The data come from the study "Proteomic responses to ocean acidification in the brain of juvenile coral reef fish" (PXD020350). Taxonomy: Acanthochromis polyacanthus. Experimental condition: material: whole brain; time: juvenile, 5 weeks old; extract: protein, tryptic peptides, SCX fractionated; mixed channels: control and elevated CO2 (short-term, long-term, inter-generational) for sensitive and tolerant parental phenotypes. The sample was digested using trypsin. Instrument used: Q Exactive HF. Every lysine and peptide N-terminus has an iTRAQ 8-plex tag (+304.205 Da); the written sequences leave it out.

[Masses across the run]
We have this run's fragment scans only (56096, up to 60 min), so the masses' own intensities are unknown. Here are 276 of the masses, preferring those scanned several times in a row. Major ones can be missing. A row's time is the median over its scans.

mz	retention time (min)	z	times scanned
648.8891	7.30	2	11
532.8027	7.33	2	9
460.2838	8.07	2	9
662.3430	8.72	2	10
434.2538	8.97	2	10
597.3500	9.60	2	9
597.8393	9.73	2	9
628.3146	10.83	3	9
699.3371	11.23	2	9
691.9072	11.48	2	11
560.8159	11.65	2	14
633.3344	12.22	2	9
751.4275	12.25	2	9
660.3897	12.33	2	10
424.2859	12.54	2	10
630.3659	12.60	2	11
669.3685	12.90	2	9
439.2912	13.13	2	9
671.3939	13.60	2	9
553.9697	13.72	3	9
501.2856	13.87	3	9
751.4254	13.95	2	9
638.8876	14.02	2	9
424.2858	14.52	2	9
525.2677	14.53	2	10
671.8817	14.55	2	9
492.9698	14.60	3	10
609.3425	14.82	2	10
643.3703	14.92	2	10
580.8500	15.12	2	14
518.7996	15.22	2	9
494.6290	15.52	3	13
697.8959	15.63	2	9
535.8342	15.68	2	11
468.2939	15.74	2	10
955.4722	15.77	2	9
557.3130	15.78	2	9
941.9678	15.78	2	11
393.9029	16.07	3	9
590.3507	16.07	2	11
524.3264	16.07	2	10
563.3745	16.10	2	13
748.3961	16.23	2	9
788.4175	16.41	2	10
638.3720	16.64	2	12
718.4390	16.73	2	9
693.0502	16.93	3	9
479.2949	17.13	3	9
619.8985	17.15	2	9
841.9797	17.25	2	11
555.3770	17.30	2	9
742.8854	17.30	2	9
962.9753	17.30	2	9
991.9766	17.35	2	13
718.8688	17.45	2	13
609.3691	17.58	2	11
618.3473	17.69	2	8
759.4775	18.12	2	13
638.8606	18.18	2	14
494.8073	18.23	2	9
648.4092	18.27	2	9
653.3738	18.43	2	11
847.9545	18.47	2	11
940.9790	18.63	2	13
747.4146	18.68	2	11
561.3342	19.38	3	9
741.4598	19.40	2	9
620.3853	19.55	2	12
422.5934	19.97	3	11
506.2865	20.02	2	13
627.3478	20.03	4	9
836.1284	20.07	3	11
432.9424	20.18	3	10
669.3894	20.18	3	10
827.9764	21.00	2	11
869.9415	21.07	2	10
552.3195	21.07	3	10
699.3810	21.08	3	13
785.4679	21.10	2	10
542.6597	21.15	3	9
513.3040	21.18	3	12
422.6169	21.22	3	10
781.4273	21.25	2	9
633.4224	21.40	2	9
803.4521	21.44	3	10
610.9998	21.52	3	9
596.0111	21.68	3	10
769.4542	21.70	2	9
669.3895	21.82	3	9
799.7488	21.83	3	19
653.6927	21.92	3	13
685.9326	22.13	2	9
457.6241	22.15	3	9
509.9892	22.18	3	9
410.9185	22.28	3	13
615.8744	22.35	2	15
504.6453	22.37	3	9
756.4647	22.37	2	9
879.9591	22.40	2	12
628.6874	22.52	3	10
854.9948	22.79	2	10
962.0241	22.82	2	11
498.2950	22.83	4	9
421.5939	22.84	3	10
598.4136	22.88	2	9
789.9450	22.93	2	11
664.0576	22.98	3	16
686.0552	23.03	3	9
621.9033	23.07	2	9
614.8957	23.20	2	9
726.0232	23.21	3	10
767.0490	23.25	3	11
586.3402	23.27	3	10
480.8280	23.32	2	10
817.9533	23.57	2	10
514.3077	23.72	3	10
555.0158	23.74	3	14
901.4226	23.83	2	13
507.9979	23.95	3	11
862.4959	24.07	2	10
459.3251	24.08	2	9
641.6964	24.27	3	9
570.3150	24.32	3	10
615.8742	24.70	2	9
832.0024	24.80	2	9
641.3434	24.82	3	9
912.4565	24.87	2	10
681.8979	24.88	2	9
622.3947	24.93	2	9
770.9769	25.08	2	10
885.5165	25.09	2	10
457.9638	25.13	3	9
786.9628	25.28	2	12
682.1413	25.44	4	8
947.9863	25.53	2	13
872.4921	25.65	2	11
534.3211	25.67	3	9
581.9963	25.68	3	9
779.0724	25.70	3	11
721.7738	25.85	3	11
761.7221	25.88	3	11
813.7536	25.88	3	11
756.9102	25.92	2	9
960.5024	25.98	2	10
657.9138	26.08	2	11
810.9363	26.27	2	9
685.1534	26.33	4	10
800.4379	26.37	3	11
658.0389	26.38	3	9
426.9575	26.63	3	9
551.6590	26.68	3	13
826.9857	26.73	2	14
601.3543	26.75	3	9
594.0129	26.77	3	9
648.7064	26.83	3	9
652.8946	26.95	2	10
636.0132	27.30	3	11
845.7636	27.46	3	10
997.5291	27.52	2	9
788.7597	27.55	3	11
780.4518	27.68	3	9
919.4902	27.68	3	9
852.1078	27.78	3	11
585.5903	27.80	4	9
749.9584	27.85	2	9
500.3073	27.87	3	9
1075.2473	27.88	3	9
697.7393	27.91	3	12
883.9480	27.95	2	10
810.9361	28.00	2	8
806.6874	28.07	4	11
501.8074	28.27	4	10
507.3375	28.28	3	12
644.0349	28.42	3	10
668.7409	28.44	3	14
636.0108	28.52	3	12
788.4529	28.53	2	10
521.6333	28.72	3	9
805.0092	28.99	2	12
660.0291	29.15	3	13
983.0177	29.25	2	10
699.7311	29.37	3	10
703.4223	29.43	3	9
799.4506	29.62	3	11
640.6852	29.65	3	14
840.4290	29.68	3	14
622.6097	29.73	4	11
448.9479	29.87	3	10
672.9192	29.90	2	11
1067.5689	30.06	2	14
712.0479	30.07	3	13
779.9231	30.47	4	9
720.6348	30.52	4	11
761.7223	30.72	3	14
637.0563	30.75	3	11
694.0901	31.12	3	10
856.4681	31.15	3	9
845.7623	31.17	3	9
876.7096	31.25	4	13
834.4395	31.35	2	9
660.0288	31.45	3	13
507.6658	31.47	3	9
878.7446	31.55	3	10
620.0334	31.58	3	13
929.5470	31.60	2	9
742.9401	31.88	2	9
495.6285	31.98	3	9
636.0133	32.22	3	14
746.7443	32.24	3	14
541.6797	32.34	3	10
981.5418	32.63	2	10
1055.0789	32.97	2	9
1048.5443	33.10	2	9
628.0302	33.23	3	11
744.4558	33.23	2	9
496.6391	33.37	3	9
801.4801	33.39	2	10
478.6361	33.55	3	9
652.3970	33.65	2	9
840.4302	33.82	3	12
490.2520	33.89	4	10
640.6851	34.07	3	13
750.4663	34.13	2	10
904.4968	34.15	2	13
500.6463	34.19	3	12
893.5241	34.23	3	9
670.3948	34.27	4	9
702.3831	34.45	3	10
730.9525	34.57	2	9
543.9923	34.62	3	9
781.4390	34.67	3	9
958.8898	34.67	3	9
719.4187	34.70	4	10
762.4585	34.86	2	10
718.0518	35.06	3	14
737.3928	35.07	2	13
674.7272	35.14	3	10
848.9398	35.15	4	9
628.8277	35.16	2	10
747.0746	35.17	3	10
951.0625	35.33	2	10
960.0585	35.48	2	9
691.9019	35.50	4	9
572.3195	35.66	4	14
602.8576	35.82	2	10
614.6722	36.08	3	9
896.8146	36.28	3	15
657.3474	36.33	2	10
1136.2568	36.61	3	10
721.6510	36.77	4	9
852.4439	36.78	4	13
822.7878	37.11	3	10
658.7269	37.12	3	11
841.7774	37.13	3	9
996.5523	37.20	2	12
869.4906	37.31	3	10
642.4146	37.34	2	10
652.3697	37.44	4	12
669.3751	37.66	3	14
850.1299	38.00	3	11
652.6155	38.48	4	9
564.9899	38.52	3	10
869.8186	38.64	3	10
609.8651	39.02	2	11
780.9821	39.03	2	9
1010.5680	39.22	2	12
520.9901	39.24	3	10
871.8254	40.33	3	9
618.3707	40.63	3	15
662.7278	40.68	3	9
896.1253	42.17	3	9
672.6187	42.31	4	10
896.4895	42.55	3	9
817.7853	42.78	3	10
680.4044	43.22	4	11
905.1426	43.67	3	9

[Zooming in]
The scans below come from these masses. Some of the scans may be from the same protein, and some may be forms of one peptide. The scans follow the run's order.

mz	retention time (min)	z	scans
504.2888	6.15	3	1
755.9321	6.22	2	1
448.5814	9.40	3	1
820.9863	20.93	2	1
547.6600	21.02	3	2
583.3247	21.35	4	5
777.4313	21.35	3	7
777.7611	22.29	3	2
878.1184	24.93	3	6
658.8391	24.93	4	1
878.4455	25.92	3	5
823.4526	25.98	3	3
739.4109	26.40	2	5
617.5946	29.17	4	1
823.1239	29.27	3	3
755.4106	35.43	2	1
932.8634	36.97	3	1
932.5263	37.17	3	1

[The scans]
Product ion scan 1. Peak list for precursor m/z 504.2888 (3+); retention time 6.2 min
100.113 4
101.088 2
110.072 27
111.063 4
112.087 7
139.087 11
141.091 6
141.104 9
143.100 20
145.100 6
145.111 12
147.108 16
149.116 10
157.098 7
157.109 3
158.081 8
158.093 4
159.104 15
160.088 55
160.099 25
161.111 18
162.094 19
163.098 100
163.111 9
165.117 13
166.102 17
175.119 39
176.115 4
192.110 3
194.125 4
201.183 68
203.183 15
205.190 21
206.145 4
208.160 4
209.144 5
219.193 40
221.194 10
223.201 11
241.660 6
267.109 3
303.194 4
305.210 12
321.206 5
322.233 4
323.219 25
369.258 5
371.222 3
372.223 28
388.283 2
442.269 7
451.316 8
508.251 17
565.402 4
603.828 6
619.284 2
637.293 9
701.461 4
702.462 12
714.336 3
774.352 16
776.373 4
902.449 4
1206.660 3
Proposed sequence: KHEGFER, fairly confident, 90%
Fragment ions: 175.119 = y1 | 508.251 = y4 | 637.293 = y5 | 774.352 = y6 | 369.258 = b1++ | 157.109 = y1-H2O | 158.093 = y1-NH3 | 619.284 = y5-H2O | 110.072 = imm H | 112.087 = imm R-NH3 | 305.210 = cleaved tag

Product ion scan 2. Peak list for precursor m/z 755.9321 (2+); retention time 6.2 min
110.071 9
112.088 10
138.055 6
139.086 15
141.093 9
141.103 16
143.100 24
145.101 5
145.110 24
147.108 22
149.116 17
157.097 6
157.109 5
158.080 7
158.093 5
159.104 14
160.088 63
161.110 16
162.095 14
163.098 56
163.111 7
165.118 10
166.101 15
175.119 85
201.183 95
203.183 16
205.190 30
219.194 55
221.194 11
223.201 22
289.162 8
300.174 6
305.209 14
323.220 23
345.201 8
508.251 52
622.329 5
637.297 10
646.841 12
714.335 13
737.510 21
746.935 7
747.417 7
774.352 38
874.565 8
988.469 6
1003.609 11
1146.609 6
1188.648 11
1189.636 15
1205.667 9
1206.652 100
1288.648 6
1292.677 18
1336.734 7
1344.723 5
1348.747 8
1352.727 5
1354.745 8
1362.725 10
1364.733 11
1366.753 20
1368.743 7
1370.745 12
The same neutral mass as scan 1, in a different charge state and at about the same time. Shared peaks include scan 1's y1, y4, y5 and y6.
Proposed sequence: KHEGFER, confident, 98%
Fragment ions: 175.119 = y1 | 508.251 = y4 | 637.297 = y5 | 774.352 = y6 | 737.510 = b1 | 874.565 = b2 | 1003.609 = b3 | 1336.734 = b6 | 157.109 = y1-H2O | 158.093 = y1-NH3 | 746.935 = precursor-H2O++ | 747.417 = precursor-NH3++ | 110.071 = imm H | 112.088 = imm R-NH3

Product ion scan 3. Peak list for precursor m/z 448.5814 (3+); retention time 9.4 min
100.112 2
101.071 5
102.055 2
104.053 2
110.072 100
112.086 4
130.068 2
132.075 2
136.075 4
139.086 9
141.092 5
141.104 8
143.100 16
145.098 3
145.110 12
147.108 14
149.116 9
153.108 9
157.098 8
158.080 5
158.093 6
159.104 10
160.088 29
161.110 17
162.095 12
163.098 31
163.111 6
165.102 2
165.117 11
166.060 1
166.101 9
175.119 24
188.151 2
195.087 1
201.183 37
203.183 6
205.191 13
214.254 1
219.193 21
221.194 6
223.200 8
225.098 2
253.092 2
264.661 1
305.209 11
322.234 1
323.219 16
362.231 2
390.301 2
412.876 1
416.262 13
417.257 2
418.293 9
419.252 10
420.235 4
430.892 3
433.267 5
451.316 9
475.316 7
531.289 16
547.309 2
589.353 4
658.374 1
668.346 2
Proposed sequence: LGNSHDLQR, confident, 99%
Fragment ions: 175.119 = y1 | 416.262 = y3 | 531.289 = y4 | 668.346 = y5 | 418.293 = b1 | 475.316 = b2 | 589.353 = b3 | 158.093 = y1-NH3 | 658.374 = b4-H2O | 390.301 = a1 | 101.071 = imm Q | 110.072 = imm H | 112.086 = imm R-NH3

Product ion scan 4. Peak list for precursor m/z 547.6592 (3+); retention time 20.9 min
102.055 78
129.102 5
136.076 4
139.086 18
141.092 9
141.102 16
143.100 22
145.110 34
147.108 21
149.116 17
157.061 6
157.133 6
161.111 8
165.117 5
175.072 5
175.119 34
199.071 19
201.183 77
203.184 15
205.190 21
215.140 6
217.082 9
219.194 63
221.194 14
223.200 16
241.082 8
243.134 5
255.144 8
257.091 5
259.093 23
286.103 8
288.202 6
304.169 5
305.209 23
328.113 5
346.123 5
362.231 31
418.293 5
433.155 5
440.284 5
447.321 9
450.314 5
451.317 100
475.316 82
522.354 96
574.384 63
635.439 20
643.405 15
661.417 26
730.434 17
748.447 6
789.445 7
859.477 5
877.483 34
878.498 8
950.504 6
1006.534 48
Proposed sequence: GLVSSEELAK, confident, 99%
Fragment ions: 451.317 = y1 | 522.354 = y2 | 635.439 = y3 | 362.231 = b1 | 475.316 = b2 | 574.384 = b3 | 661.417 = b4 | 748.447 = b5 | 877.483 = b6 | 1006.534 = b7 | 643.405 = b4-H2O | 730.434 = b5-H2O | 859.477 = b6-H2O | 447.321 = a2 | 157.061 = internal SS-H2O | 175.072 = internal SS | 199.071 = internal SE-H2O | 215.140 = internal EL-CO | 217.082 = internal SE | 241.082 = internal EE-H2O | 243.134 = internal EL | 259.093 = internal EE | 328.113 = internal SEE-H2O | 346.123 = internal SEE | 433.155 = internal SSEE | 102.055 = imm E | 305.209 = cleaved tag

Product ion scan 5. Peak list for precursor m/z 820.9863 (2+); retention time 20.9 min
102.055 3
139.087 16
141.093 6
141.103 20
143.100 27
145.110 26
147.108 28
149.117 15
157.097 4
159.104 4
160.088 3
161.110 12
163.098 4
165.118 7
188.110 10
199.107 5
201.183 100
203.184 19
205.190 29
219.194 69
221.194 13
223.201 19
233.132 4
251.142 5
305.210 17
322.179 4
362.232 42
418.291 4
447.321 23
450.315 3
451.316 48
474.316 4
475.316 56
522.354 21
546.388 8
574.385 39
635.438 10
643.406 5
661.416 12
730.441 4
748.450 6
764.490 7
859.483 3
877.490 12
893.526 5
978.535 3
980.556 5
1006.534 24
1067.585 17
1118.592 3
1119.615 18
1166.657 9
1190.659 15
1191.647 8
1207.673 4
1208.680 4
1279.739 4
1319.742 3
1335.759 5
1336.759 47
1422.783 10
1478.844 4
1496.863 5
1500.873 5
The same neutral mass as scan 4, in a different charge state and at about the same time. Recurring here: scan 4's b3, b4, b5, b6, b7, y1, y2 and y3.
Proposed sequence: GLVSSEELAK, confident, 99%
Fragment ions: 451.316 = y1 | 522.354 = y2 | 635.438 = y3 | 893.526 = y5 | 980.556 = y6 | 1067.585 = y7 | 1166.657 = y8 | 1279.739 = y9 | 362.232 = b1 | 475.316 = b2 | 574.385 = b3 | 661.416 = b4 | 748.450 = b5 | 877.490 = b6 | 1006.534 = b7 | 1119.615 = b8 | 1190.659 = b9 | 643.406 = b4-H2O | 730.441 = b5-H2O | 859.483 = b6-H2O | 447.321 = a2 | 546.388 = a3 | 978.535 = a7 | 102.055 = imm E | 305.210 = cleaved tag

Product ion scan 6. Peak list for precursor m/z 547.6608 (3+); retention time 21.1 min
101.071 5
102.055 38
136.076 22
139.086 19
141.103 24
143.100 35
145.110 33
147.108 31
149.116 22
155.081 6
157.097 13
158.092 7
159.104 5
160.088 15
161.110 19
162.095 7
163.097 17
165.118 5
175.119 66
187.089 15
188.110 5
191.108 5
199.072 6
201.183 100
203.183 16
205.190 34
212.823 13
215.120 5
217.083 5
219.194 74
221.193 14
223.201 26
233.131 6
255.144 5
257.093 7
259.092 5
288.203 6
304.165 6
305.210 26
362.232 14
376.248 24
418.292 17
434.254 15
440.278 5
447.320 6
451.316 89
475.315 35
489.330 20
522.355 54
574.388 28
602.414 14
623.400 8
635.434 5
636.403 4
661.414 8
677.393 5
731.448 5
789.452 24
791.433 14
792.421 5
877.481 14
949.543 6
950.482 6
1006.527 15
Same neutral mass as scan 5, at another charge and at about the same time. The peaks in common include that scan's b2, b3, b4, b6, b7, y1, y2 and y3.
Proposed sequence: GLVSSEELAK, confident, 99%
Fragment ions: 451.316 = y1 | 522.355 = y2 | 635.434 = y3 | 362.232 = b1 | 475.315 = b2 | 574.388 = b3 | 661.414 = b4 | 877.481 = b6 | 1006.527 = b7 | 447.320 = a2 | 102.055 = imm E | 305.210 = cleaved tag

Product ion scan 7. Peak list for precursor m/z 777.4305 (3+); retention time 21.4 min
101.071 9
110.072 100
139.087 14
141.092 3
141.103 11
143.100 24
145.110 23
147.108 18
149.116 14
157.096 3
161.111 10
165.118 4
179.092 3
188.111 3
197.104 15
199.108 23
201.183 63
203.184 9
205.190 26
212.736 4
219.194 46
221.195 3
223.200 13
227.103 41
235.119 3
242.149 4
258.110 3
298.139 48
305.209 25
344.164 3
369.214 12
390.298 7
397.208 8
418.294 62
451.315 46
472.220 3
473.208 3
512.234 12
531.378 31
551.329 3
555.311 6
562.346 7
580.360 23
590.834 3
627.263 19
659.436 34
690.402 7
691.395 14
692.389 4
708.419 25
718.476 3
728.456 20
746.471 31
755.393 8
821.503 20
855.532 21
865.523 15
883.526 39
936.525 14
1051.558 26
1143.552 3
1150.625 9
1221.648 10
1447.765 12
Proposed sequence: LIQSHPEAVDDIQEK, confident, 99%
Fragment ions: 451.315 = y1 | 580.360 = y2 | 708.419 = y3 | 821.503 = y4 | 936.525 = y5 | 1051.558 = y6 | 1150.625 = y7 | 1221.648 = y8 | 1447.765 = y10 | 418.294 = b1 | 531.378 = b2 | 659.436 = b3 | 746.471 = b4 | 883.526 = b5 | 555.311 = b7++ | 590.834 = b8++ | 755.393 = b11++ | 562.346 = y2-H2O | 690.402 = y3-H2O | 691.395 = y3-NH3 | 728.456 = b4-H2O | 865.523 = b5-H2O | 390.298 = a1 | 718.476 = a4 | 855.532 = a5 | 199.108 = internal PE-CO | 227.103 = internal PE | 235.119 = internal HP | 242.149 = internal IQ | 258.110 = internal QE | 298.139 = internal PEA | 397.208 = internal PEAV | 512.234 = internal PEAVD | 627.263 = internal PEAVDD | 101.071 = imm Q | 110.072 = imm H | 305.209 = cleaved tag

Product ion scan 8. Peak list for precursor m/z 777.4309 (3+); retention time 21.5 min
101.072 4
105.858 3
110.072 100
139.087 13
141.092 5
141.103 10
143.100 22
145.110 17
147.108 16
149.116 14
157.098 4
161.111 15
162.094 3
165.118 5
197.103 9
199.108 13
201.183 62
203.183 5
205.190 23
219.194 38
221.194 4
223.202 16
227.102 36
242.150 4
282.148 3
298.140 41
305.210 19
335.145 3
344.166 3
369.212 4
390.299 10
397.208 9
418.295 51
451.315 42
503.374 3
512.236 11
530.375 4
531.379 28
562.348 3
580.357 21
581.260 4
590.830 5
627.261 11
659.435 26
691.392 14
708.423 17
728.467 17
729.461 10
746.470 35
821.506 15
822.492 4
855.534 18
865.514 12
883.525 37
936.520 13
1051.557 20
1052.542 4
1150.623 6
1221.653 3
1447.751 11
Same precursor as scan 7 and at about the same time. Recurring here: scan 7's y2, y3, y4, y5, y6, y7, y8 and y10.
Proposed sequence: LIQSHPEAVDDIQEK, confident, 99%
Fragment ions: 451.315 = y1 | 580.357 = y2 | 708.423 = y3 | 821.506 = y4 | 936.520 = y5 | 1051.557 = y6 | 1150.623 = y7 | 1221.653 = y8 | 1447.751 = y10 | 418.295 = b1 | 531.379 = b2 | 659.435 = b3 | 746.470 = b4 | 883.525 = b5 | 590.830 = b8++ | 562.348 = y2-H2O | 691.392 = y3-NH3 | 728.467 = b4-H2O | 865.514 = b5-H2O | 390.299 = a1 | 855.534 = a5 | 199.108 = internal PE-CO | 227.102 = internal PE | 242.150 = internal IQ | 298.140 = internal PEA | 397.208 = internal PEAV | 512.236 = internal PEAVD | 627.261 = internal PEAVDD | 101.072 = imm Q | 110.072 = imm H | 305.210 = cleaved tag

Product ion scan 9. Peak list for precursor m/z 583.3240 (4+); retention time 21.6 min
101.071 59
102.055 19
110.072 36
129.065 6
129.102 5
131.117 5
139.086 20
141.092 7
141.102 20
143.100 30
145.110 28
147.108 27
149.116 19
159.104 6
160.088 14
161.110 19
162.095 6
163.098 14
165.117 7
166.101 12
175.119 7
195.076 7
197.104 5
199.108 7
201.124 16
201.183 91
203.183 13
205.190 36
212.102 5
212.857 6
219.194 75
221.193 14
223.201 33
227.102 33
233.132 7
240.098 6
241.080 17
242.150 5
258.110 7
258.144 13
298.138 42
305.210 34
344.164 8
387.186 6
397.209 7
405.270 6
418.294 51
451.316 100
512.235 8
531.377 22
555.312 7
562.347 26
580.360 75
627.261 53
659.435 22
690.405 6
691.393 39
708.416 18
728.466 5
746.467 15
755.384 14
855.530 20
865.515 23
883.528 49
Same neutral mass as scan 7, in a different charge state and at about the same time. Shared peaks include that scan's b3, b4, b5, b7++, b11++, y1, y2 and y3.
Proposed sequence: LIQSHPEAVDDIQEK, confident, 99%
Fragment ions: 451.316 = y1 | 580.360 = y2 | 708.416 = y3 | 418.294 = b1 | 531.377 = b2 | 659.435 = b3 | 746.467 = b4 | 883.528 = b5 | 555.312 = b7++ | 755.384 = b11++ | 562.347 = y2-H2O | 690.405 = y3-H2O | 691.393 = y3-NH3 | 865.515 = b5-H2O | 855.530 = a5 | 298.138 = internal PEA | 397.209 = internal PEAV | 512.235 = internal PEAVD | 627.261 = internal PEAVDD | 101.071 = imm Q | 102.055 = imm E | 110.072 = imm H | 305.210 = cleaved tag

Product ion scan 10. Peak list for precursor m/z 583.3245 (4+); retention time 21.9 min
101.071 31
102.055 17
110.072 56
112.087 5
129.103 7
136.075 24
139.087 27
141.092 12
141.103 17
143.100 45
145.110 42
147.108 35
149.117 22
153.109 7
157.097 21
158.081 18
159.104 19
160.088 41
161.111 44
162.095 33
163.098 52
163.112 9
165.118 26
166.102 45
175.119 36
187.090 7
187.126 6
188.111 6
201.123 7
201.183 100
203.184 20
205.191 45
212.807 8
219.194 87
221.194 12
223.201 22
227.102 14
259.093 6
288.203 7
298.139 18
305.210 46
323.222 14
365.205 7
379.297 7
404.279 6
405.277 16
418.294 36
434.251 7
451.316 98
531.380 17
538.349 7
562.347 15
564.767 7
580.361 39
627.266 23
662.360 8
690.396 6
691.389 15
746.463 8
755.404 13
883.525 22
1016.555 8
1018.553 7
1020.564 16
The same neutral mass as scan 7, at another charge. The peaks in common include scan 7's b1, b2, b4, b5, b11++, y1 and y2.
Proposed sequence: LIQSHPEAVDDIQEK, confident, 99%
Fragment ions: 451.316 = y1 | 580.361 = y2 | 418.294 = b1 | 531.380 = b2 | 746.463 = b4 | 883.525 = b5 | 755.404 = b11++ | 562.347 = y2-H2O | 690.396 = y3-H2O | 691.389 = y3-NH3 | 298.139 = internal PEA | 101.071 = imm Q | 102.055 = imm E | 110.072 = imm H | 305.210 = cleaved tag

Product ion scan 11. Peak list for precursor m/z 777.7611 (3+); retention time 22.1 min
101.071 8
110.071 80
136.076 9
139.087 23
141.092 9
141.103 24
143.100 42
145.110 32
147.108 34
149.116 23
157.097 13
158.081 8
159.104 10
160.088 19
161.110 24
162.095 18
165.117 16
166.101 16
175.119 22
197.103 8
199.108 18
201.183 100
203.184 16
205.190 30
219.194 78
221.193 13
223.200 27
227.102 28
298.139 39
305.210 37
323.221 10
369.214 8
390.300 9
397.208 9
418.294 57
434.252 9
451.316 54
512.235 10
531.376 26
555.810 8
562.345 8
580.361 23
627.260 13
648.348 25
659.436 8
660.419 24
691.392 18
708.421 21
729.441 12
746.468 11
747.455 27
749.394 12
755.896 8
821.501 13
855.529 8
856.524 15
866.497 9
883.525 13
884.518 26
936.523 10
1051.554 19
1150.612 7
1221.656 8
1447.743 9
Compared with scan 8, the neutral mass is about 0.99 Da heavier. The peaks in common include that scan's y2, y3, y4, y5, y6, y7, y8 and y10. Shifted by that mass: that scan's b3 to 660.419, b4 to 747.455, b5 to 884.518.
Proposed sequence: LIQ(+0.98)SHPEAVDDIQEK, fairly confident, 95%
Fragment ions: 451.316 = y1 | 580.361 = y2 | 708.421 = y3 | 821.501 = y4 | 936.523 = y5 | 1051.554 = y6 | 1150.612 = y7 | 1221.656 = y8 | 1447.743 = y10 | 418.294 = b1 | 531.376 = b2 | 660.419 = b3 | 747.455 = b4 | 884.518 = b5 | 555.810 = b7++ | 755.896 = b11++ | 562.345 = y2-H2O | 691.392 = y3-NH3 | 729.441 = b4-H2O | 866.497 = b5-H2O | 434.252 = b5-NH3++ | 390.300 = a1 | 298.139 = internal PEA | 397.208 = internal PEAV | 512.235 = internal PEAVD | 627.260 = internal PEAVDD | 101.071 = imm Q | 110.071 = imm H | 305.210 = cleaved tag

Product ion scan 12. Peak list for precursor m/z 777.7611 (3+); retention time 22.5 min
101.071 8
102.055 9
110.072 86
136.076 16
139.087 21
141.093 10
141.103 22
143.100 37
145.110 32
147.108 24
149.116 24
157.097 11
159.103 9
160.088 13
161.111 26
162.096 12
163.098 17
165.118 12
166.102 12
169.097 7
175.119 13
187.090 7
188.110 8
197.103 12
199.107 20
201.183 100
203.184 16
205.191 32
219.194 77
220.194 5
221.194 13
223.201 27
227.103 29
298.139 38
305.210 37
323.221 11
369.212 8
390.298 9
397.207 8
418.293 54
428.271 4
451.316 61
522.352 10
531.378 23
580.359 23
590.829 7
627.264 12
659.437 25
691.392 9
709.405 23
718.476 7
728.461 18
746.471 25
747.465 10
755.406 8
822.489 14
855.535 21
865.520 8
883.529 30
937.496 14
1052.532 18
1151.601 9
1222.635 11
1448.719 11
Same precursor as scan 11 and at about the same time. A modification may sit on another residue here, which would move the fragments between the two sites. The peaks in common include that scan's b1, b2, y1 and y2.
Proposed sequence: LIQSHPEAVDDIQ(+0.98)EK, confident, 99%
Fragment ions: 451.316 = y1 | 580.359 = y2 | 709.405 = y3 | 822.489 = y4 | 937.496 = y5 | 1052.532 = y6 | 1151.601 = y7 | 1222.635 = y8 | 1448.719 = y10 | 418.293 = b1 | 531.378 = b2 | 659.437 = b3 | 746.471 = b4 | 883.529 = b5 | 590.829 = b8++ | 755.406 = b11++ | 691.392 = y3-H2O | 728.461 = b4-H2O | 865.520 = b5-H2O | 390.298 = a1 | 718.476 = a4 | 855.535 = a5 | 298.139 = internal PEA | 397.207 = internal PEAV | 627.264 = internal PEAVDD | 101.071 = imm Q | 102.055 = imm E | 110.072 = imm H | 305.210 = cleaved tag

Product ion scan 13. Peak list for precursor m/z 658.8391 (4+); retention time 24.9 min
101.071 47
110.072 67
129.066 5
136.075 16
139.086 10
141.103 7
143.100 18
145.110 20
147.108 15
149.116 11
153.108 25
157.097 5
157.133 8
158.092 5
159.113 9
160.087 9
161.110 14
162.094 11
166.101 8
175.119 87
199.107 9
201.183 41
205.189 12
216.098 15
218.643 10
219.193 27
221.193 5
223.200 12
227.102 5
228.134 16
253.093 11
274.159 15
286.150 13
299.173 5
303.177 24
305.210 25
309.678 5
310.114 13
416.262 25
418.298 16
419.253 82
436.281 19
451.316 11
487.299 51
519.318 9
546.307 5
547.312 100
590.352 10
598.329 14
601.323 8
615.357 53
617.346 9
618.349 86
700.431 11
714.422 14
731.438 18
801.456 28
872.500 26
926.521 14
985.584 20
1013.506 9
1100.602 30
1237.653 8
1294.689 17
Proposed sequence: NQALNTDNYGHDLASVQALQR, confident, 99%
Fragment ions: 175.119 = y1 | 303.177 = y2 | 416.262 = y3 | 487.299 = y4 | 615.357 = y5 | 714.422 = y6 | 801.456 = y7 | 872.500 = y8 | 985.584 = y9 | 1100.602 = y10 | 1237.653 = y11 | 1294.689 = y12 | 419.253 = b1 | 547.312 = b2 | 618.349 = b3 | 731.438 = b4 | 158.092 = y1-NH3 | 286.150 = y2-NH3 | 598.329 = y5-NH3 | 601.323 = b3-NH3 | 519.318 = a2 | 590.352 = a3 | 216.098 = internal NT | 228.134 = internal LN | 253.093 = internal HD | 299.173 = internal ALN | 310.114 = internal GHD | 101.071 = imm Q | 110.072 = imm H | 136.075 = imm Y | 305.210 = cleaved tag

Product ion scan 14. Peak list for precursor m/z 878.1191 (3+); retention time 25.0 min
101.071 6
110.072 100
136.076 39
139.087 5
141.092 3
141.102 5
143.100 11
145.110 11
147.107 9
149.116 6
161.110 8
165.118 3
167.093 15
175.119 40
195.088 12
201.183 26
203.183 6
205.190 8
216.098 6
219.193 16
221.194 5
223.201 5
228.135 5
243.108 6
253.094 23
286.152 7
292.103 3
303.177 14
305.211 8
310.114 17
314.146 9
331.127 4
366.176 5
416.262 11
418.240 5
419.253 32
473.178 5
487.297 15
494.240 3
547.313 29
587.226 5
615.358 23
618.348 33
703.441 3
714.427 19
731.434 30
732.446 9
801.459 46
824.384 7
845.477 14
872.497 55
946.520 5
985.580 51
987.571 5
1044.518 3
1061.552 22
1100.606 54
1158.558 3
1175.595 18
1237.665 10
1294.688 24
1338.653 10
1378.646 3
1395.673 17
Same neutral mass as scan 13, in a different charge state and at about the same time. Shared peaks include that scan's y5, y6, y7, y8, y9, y10, y11 and y12.
Proposed sequence: NQALNTDNYGHDLASVQALQR, confident, 99%
Fragment ions: 175.119 = y1 | 303.177 = y2 | 416.262 = y3 | 487.297 = y4 | 615.358 = y5 | 714.427 = y6 | 801.459 = y7 | 872.497 = y8 | 985.580 = y9 | 1100.606 = y10 | 1237.665 = y11 | 1294.688 = y12 | 419.253 = b1 | 547.313 = b2 | 618.348 = b3 | 731.434 = b4 | 845.477 = b5 | 946.520 = b6 | 1061.552 = b7 | 1175.595 = b8 | 1338.653 = b9 | 1395.673 = b10 | 824.384 = b12++ | 286.152 = y2-NH3 | 1044.518 = b7-NH3 | 1158.558 = b8-NH3 | 1378.646 = b10-NH3 | 703.441 = a4 | 167.093 = internal GH-CO | 195.088 = internal GH | 216.098 = internal NT | 228.135 = internal LN | 253.094 = internal HD | 310.114 = internal GHD | 331.127 = internal NTD | 366.176 = internal HDL | 473.178 = internal YGHD | 101.071 = imm Q | 110.072 = imm H | 136.076 = imm Y | 305.211 = cleaved tag

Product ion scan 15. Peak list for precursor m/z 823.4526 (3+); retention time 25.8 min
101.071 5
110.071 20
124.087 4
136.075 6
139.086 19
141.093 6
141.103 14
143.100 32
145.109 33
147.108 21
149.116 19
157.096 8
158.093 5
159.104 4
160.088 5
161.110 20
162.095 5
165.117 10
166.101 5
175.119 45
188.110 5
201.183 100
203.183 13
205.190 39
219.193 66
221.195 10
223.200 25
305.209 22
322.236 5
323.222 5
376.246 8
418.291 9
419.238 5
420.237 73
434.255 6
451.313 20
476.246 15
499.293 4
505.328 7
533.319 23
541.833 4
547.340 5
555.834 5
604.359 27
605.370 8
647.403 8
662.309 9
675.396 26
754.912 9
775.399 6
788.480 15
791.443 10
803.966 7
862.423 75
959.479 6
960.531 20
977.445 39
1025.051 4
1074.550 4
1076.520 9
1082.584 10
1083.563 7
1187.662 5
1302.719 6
Proposed sequence: DLAALGDKVN(+0.98)SLGETAER, confident, 99%
Fragment ions: 175.119 = y1 | 476.246 = y4 | 662.309 = y6 | 775.399 = y7 | 862.423 = y8 | 977.445 = y9 | 1076.520 = y10 | 754.912 = y11++ | 1025.051 = y17++ | 420.237 = b1 | 533.319 = b2 | 604.359 = b3 | 675.396 = b4 | 788.480 = b5 | 960.531 = b7 | 803.966 = b10++ | 158.093 = y1-NH3 | 505.328 = a2 | 647.403 = a4 | 305.209 = cleaved tag

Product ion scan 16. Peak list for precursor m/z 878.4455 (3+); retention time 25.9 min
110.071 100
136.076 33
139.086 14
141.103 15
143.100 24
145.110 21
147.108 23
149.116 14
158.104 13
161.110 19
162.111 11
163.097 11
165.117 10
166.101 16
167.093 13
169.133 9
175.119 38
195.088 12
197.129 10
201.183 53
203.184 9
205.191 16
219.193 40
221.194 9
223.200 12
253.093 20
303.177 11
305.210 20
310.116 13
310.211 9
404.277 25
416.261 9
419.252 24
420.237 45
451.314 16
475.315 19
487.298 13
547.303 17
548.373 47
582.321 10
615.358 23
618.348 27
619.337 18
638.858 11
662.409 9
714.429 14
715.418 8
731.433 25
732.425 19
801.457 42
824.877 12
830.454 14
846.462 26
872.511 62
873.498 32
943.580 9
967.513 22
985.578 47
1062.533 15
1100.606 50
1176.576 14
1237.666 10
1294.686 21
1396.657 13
Compared with scan 14, this peptide measures about 0.98 Da heavier. Shared peaks include that scan's y4, y5, y6, y7, y9, y10, y11 and y12. Shifted by that mass, divided by the ion's charge: scan 14's b5 to 846.462, b7 to 1062.533, b8 to 1176.576, b10 to 1396.657, b12++ to 824.877.
Proposed sequence: NQALN(+0.98)TDNYGHDLASVQALQR, fairly confident, 95%
Fragment ions: 175.119 = y1 | 303.177 = y2 | 416.261 = y3 | 487.298 = y4 | 615.358 = y5 | 714.429 = y6 | 801.457 = y7 | 985.578 = y9 | 1100.606 = y10 | 1237.666 = y11 | 619.337 = y11++ | 1294.686 = y12 | 419.252 = b1 | 618.348 = b3 | 731.433 = b4 | 846.462 = b5 | 1062.533 = b7 | 1176.576 = b8 | 1396.657 = b10 | 824.877 = b12++ | 167.093 = internal GH-CO | 195.088 = internal GH | 253.093 = internal HD | 310.116 = internal GHD | 110.071 = imm H | 136.076 = imm Y | 305.210 = cleaved tag

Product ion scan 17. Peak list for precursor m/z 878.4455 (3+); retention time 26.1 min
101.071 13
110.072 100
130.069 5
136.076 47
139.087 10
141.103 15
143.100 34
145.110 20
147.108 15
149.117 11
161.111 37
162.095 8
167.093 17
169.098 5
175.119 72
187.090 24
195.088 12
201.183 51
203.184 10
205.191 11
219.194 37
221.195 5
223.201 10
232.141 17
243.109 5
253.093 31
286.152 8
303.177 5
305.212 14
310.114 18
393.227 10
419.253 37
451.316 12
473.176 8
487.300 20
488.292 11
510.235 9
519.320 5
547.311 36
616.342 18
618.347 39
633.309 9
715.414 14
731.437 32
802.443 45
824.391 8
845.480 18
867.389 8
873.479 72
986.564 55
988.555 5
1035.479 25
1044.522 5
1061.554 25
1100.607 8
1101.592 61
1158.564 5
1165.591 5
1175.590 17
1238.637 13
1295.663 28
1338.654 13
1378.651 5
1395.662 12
The same precursor as scan 16 and at about the same time. A modification may sit on another residue here, which would move the fragments between the two sites. Shared peaks include that scan's b1, b3, b4, y1, y2 and y4.
Proposed sequence: NQALNTDNYGHDLASVQ(+0.98)ALQR, confident, 98%
Fragment ions: 175.119 = y1 | 303.177 = y2 | 487.300 = y4 | 616.342 = y5 | 715.414 = y6 | 802.443 = y7 | 873.479 = y8 | 986.564 = y9 | 1101.592 = y10 | 1238.637 = y11 | 1295.663 = y12 | 419.253 = b1 | 547.311 = b2 | 618.347 = b3 | 731.437 = b4 | 845.480 = b5 | 1061.554 = b7 | 1175.590 = b8 | 1338.654 = b9 | 1395.662 = b10 | 824.391 = b12++ | 286.152 = y2-NH3 | 1035.479 = y19-NH3++ | 1044.522 = b7-NH3 | 1158.564 = b8-NH3 | 1378.651 = b10-NH3 | 519.320 = a2 | 167.093 = internal GH-CO | 195.088 = internal GH | 253.093 = internal HD | 310.114 = internal GHD | 473.176 = internal YGHD | 101.071 = imm Q | 110.072 = imm H | 136.076 = imm Y | 305.212 = cleaved tag

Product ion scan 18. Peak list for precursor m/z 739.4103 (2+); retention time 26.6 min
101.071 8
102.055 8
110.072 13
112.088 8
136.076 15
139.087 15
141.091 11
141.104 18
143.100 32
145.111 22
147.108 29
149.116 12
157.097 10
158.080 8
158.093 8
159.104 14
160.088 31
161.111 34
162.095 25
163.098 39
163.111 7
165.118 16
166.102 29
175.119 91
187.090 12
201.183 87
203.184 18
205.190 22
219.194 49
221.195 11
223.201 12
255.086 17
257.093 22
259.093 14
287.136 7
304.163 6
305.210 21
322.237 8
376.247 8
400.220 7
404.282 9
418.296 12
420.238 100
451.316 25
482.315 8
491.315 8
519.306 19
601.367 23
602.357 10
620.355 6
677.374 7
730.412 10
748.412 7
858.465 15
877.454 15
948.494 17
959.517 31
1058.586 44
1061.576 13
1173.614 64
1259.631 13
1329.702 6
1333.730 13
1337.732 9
Proposed sequence: DVTGAEALLER, confident, 99%
Fragment ions: 175.119 = y1 | 304.163 = y2 | 601.367 = y5 | 730.412 = y6 | 858.465 = y8 | 959.517 = y9 | 1058.586 = y10 | 420.238 = b1 | 519.306 = b2 | 620.355 = b3 | 677.374 = b4 | 748.412 = b5 | 877.454 = b6 | 948.494 = b7 | 1061.576 = b8 | 158.093 = y1-NH3 | 287.136 = y2-NH3 | 400.220 = y3-NH3 | 491.315 = a2 | 102.055 = imm E | 112.088 = imm R-NH3 | 305.210 = cleaved tag

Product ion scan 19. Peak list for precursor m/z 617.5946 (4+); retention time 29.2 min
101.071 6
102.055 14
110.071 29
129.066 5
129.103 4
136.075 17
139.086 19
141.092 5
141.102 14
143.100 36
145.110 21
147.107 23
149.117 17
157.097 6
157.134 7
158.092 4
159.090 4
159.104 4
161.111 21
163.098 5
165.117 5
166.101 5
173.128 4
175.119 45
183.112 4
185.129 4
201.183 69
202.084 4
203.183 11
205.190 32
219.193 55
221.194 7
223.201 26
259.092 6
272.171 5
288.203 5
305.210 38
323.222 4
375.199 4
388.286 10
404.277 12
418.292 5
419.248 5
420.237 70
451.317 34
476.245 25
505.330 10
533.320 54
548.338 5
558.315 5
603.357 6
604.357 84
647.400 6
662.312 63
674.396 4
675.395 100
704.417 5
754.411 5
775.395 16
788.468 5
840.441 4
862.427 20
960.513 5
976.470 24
Compared with scan 15, the neutral mass is about 0.99 Da lighter. The peaks in common include that scan's b4, b5, b7, y1, y4, y6, y7 and y8. Shifted by that mass, divided by the ion's charge: scan 15's y9 to 976.470, y11++ to 754.411.
Proposed sequence: DLAALGDKVNSLGETAER, confident, 99%
Fragment ions: 175.119 = y1 | 375.199 = y3 | 476.245 = y4 | 662.312 = y6 | 775.395 = y7 | 862.427 = y8 | 976.470 = y9 | 754.411 = y11++ | 840.441 = y13++ | 420.237 = b1 | 533.320 = b2 | 604.357 = b3 | 675.395 = b4 | 788.468 = b5 | 960.513 = b7 | 158.092 = y1-NH3 | 505.330 = a2 | 647.400 = a4 | 157.134 = internal LA-CO | 185.129 = internal LA | 202.084 = internal NS | 704.417 = internal GDKV | 102.055 = imm E | 305.210 = cleaved tag

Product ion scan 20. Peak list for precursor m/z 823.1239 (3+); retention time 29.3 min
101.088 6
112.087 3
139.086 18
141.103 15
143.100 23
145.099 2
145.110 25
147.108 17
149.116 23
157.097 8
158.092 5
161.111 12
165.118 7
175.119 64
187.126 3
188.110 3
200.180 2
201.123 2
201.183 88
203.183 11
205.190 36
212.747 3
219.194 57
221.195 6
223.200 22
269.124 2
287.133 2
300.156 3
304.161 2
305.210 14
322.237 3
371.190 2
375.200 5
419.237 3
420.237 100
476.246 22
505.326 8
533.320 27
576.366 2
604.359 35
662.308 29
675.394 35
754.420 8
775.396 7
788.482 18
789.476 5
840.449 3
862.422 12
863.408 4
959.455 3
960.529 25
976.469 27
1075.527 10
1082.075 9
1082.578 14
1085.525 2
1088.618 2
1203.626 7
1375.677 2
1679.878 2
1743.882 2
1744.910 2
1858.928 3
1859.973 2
Same neutral mass as scan 19, at another charge and at about the same time. Shared peaks include that scan's y3, y4, y6, y7, y8, y9, y11++ and y13++.
Proposed sequence: DLAALGDKVNSLGETAER, confident, 99%
Fragment ions: 175.119 = y1 | 304.161 = y2 | 375.200 = y3 | 476.246 = y4 | 662.308 = y6 | 775.396 = y7 | 862.422 = y8 | 976.469 = y9 | 1075.527 = y10 | 754.420 = y11++ | 1679.878 = y13 | 840.449 = y13++ | 420.237 = b1 | 533.320 = b2 | 604.359 = b3 | 675.394 = b4 | 788.482 = b5 | 960.529 = b7 | 158.092 = y1-NH3 | 287.133 = y2-NH3 | 959.455 = y9-NH3 | 505.326 = a2 | 576.366 = a3 | 201.123 = internal SL | 300.156 = internal LGE | 112.087 = imm R-NH3 | 305.210 = cleaved tag

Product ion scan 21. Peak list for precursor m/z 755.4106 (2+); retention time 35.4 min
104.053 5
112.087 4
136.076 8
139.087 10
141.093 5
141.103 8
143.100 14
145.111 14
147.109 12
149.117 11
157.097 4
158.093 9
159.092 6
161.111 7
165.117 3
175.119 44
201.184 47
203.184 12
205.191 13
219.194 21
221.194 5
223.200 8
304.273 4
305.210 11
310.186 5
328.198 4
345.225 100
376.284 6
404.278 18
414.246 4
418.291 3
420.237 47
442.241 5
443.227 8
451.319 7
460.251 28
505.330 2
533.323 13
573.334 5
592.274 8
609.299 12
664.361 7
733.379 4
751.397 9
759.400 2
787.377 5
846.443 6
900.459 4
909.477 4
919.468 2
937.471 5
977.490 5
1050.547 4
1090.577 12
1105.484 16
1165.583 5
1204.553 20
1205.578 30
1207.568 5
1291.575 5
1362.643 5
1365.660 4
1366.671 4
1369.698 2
Proposed sequence: DLMSWIN(+0.98)GIR, confident, 99%
Fragment ions: 175.119 = y1 | 345.225 = y3 | 460.251 = y4 | 573.334 = y5 | 759.400 = y6 | 846.443 = y7 | 977.490 = y8 | 1090.577 = y9 | 420.237 = b1 | 533.323 = b2 | 664.361 = b3 | 751.397 = b4 | 937.471 = b5 | 1050.547 = b6 | 1165.583 = b7 | 158.093 = y1-NH3 | 328.198 = y3-NH3 | 442.241 = y4-H2O | 443.227 = y4-NH3 | 733.379 = b4-H2O | 919.468 = b5-H2O | 1205.578 = b8-NH3 | 505.330 = a2 | 909.477 = a5 | 104.053 = imm M | 112.087 = imm R-NH3 | 159.092 = imm W | 305.210 = cleaved tag

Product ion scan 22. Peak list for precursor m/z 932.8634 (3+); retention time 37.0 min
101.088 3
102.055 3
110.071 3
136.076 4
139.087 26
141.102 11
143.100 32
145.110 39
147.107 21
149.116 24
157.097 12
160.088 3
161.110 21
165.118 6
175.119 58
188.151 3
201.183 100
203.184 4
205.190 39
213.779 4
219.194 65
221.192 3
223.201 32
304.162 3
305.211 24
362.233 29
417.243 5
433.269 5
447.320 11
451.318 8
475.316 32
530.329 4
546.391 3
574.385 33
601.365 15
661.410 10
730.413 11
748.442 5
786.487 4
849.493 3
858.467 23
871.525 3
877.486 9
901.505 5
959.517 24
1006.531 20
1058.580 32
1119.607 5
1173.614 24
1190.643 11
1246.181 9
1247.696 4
Proposed sequence: GLVSSEELAKDVTGAEALLER with an M+1 precursor, confident, 99%
Fragment ions: 175.119 = y1 | 304.162 = y2 | 417.243 = y3 | 530.329 = y4 | 601.365 = y5 | 730.413 = y6 | 858.467 = y8 | 959.517 = y9 | 1058.580 = y10 | 1173.614 = y11 | 362.233 = b1 | 475.316 = b2 | 574.385 = b3 | 661.410 = b4 | 748.442 = b5 | 877.486 = b6 | 1006.531 = b7 | 1119.607 = b8 | 1190.643 = b9 | 447.320 = a2 | 546.391 = a3 | 849.493 = a6 | 102.055 = imm E | 305.211 = cleaved tag

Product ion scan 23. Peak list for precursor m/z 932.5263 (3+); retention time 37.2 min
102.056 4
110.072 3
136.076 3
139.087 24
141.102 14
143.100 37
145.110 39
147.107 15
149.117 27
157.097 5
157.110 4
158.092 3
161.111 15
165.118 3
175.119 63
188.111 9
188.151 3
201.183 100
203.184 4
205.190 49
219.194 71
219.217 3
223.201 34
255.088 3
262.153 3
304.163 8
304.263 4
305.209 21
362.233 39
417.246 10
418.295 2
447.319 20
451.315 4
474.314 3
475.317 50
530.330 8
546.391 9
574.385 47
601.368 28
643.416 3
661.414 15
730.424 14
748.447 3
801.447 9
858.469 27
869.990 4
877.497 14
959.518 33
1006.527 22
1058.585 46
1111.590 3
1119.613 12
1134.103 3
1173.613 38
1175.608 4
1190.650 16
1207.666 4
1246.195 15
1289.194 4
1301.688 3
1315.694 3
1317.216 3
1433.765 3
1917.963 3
Against scan 6, this peptide measures about 1154.60 Da heavier. Shared peaks include that scan's b1, b2, b3, b4, b6 and b7.
Proposed sequence: GLVSSEELAKDVTGAEALLER, confident, 99%
Fragment ions: 175.119 = y1 | 304.163 = y2 | 417.246 = y3 | 530.330 = y4 | 601.368 = y5 | 730.424 = y6 | 801.447 = y7 | 858.469 = y8 | 959.518 = y9 | 1058.585 = y10 | 1173.613 = y11 | 1111.590 = y18++ | 362.233 = b1 | 475.317 = b2 | 574.385 = b3 | 661.414 = b4 | 748.447 = b5 | 877.497 = b6 | 1006.527 = b7 | 1119.613 = b8 | 1190.650 = b9 | 157.110 = y1-H2O | 158.092 = y1-NH3 | 643.416 = b4-H2O | 447.319 = a2 | 546.391 = a3 | 102.056 = imm E

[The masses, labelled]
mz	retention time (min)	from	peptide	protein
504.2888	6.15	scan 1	KHEGFER	Spectrin alpha chain, non-erythrocytic 1 (A0A3Q1EVZ1)
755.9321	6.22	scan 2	KHEGFER	Spectrin alpha chain, non-erythrocytic 1 (A0A3Q1EVZ1)
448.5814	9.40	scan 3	LGNSHDLQR	Spectrin alpha chain, non-erythrocytic 1 (A0A3Q1EVZ1)
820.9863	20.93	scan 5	GLVSSEELAK	Spectrin alpha chain, non-erythrocytic 1 (A0A3Q1EVZ1)
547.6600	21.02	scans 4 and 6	GLVSSEELAK	Spectrin alpha chain, non-erythrocytic 1 (A0A3Q1EVZ1)
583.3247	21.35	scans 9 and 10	LIQSHPEAVDDIQEK	Spectrin alpha chain, non-erythrocytic 1 (A0A3Q1EVZ1)
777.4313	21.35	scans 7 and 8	LIQSHPEAVDDIQEK	Spectrin alpha chain, non-erythrocytic 1 (A0A3Q1EVZ1)
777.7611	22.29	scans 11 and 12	LIQSHPEAVDDIQ(+0.98)EK	Spectrin alpha chain, non-erythrocytic 1 (A0A3Q1EVZ1)
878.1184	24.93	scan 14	NQALNTDNYGHDLASVQALQR	Spectrin alpha chain, non-erythrocytic 1 (A0A3Q1EVZ1)
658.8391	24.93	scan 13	NQALNTDNYGHDLASVQALQR	Spectrin alpha chain, non-erythrocytic 1 (A0A3Q1EVZ1)
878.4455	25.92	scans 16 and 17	NQALNTDNYGHDLASVQ(+0.98)ALQR	Spectrin alpha chain, non-erythrocytic 1 (A0A3Q1EVZ1)
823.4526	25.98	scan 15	DLAALGDKVN(+0.98)SLGETAER	Spectrin alpha chain, non-erythrocytic 1 (A0A3Q1EVZ1)
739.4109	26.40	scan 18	DVTGAEALLER	Spectrin alpha chain, non-erythrocytic 1 (A0A3Q1EVZ1)
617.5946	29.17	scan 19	DLAALGDKVNSLGETAER	Spectrin alpha chain, non-erythrocytic 1 (A0A3Q1EVZ1)
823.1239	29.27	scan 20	DLAALGDKVNSLGETAER	Spectrin alpha chain, non-erythrocytic 1 (A0A3Q1EVZ1)
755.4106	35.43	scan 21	DLMSWIN(+0.98)GIR	Spectrin alpha chain, non-erythrocytic 1 (A0A3Q1EVZ1)
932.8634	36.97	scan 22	GLVSSEELAKDVTGAEALLER with an M+1 precursor	Spectrin alpha chain, non-erythrocytic 1 (A0A3Q1EVZ1)
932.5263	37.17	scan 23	GLVSSEELAKDVTGAEALLER	Spectrin alpha chain, non-erythrocytic 1 (A0A3Q1EVZ1)

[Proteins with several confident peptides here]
- Scans 1, 2, 3, 4, 5, 6, 7, 8, 9, 10, 11, 12, 13, 14, 15, 16, 17, 18, 19, 20, 21, 22 and 23: 9 peptides of Spectrin alpha chain, non-erythrocytic 1 (A0A3Q1EVZ1). These scans cover residues 1135-1195, 1217-1225 and 1232-1262 of its 2348 residues.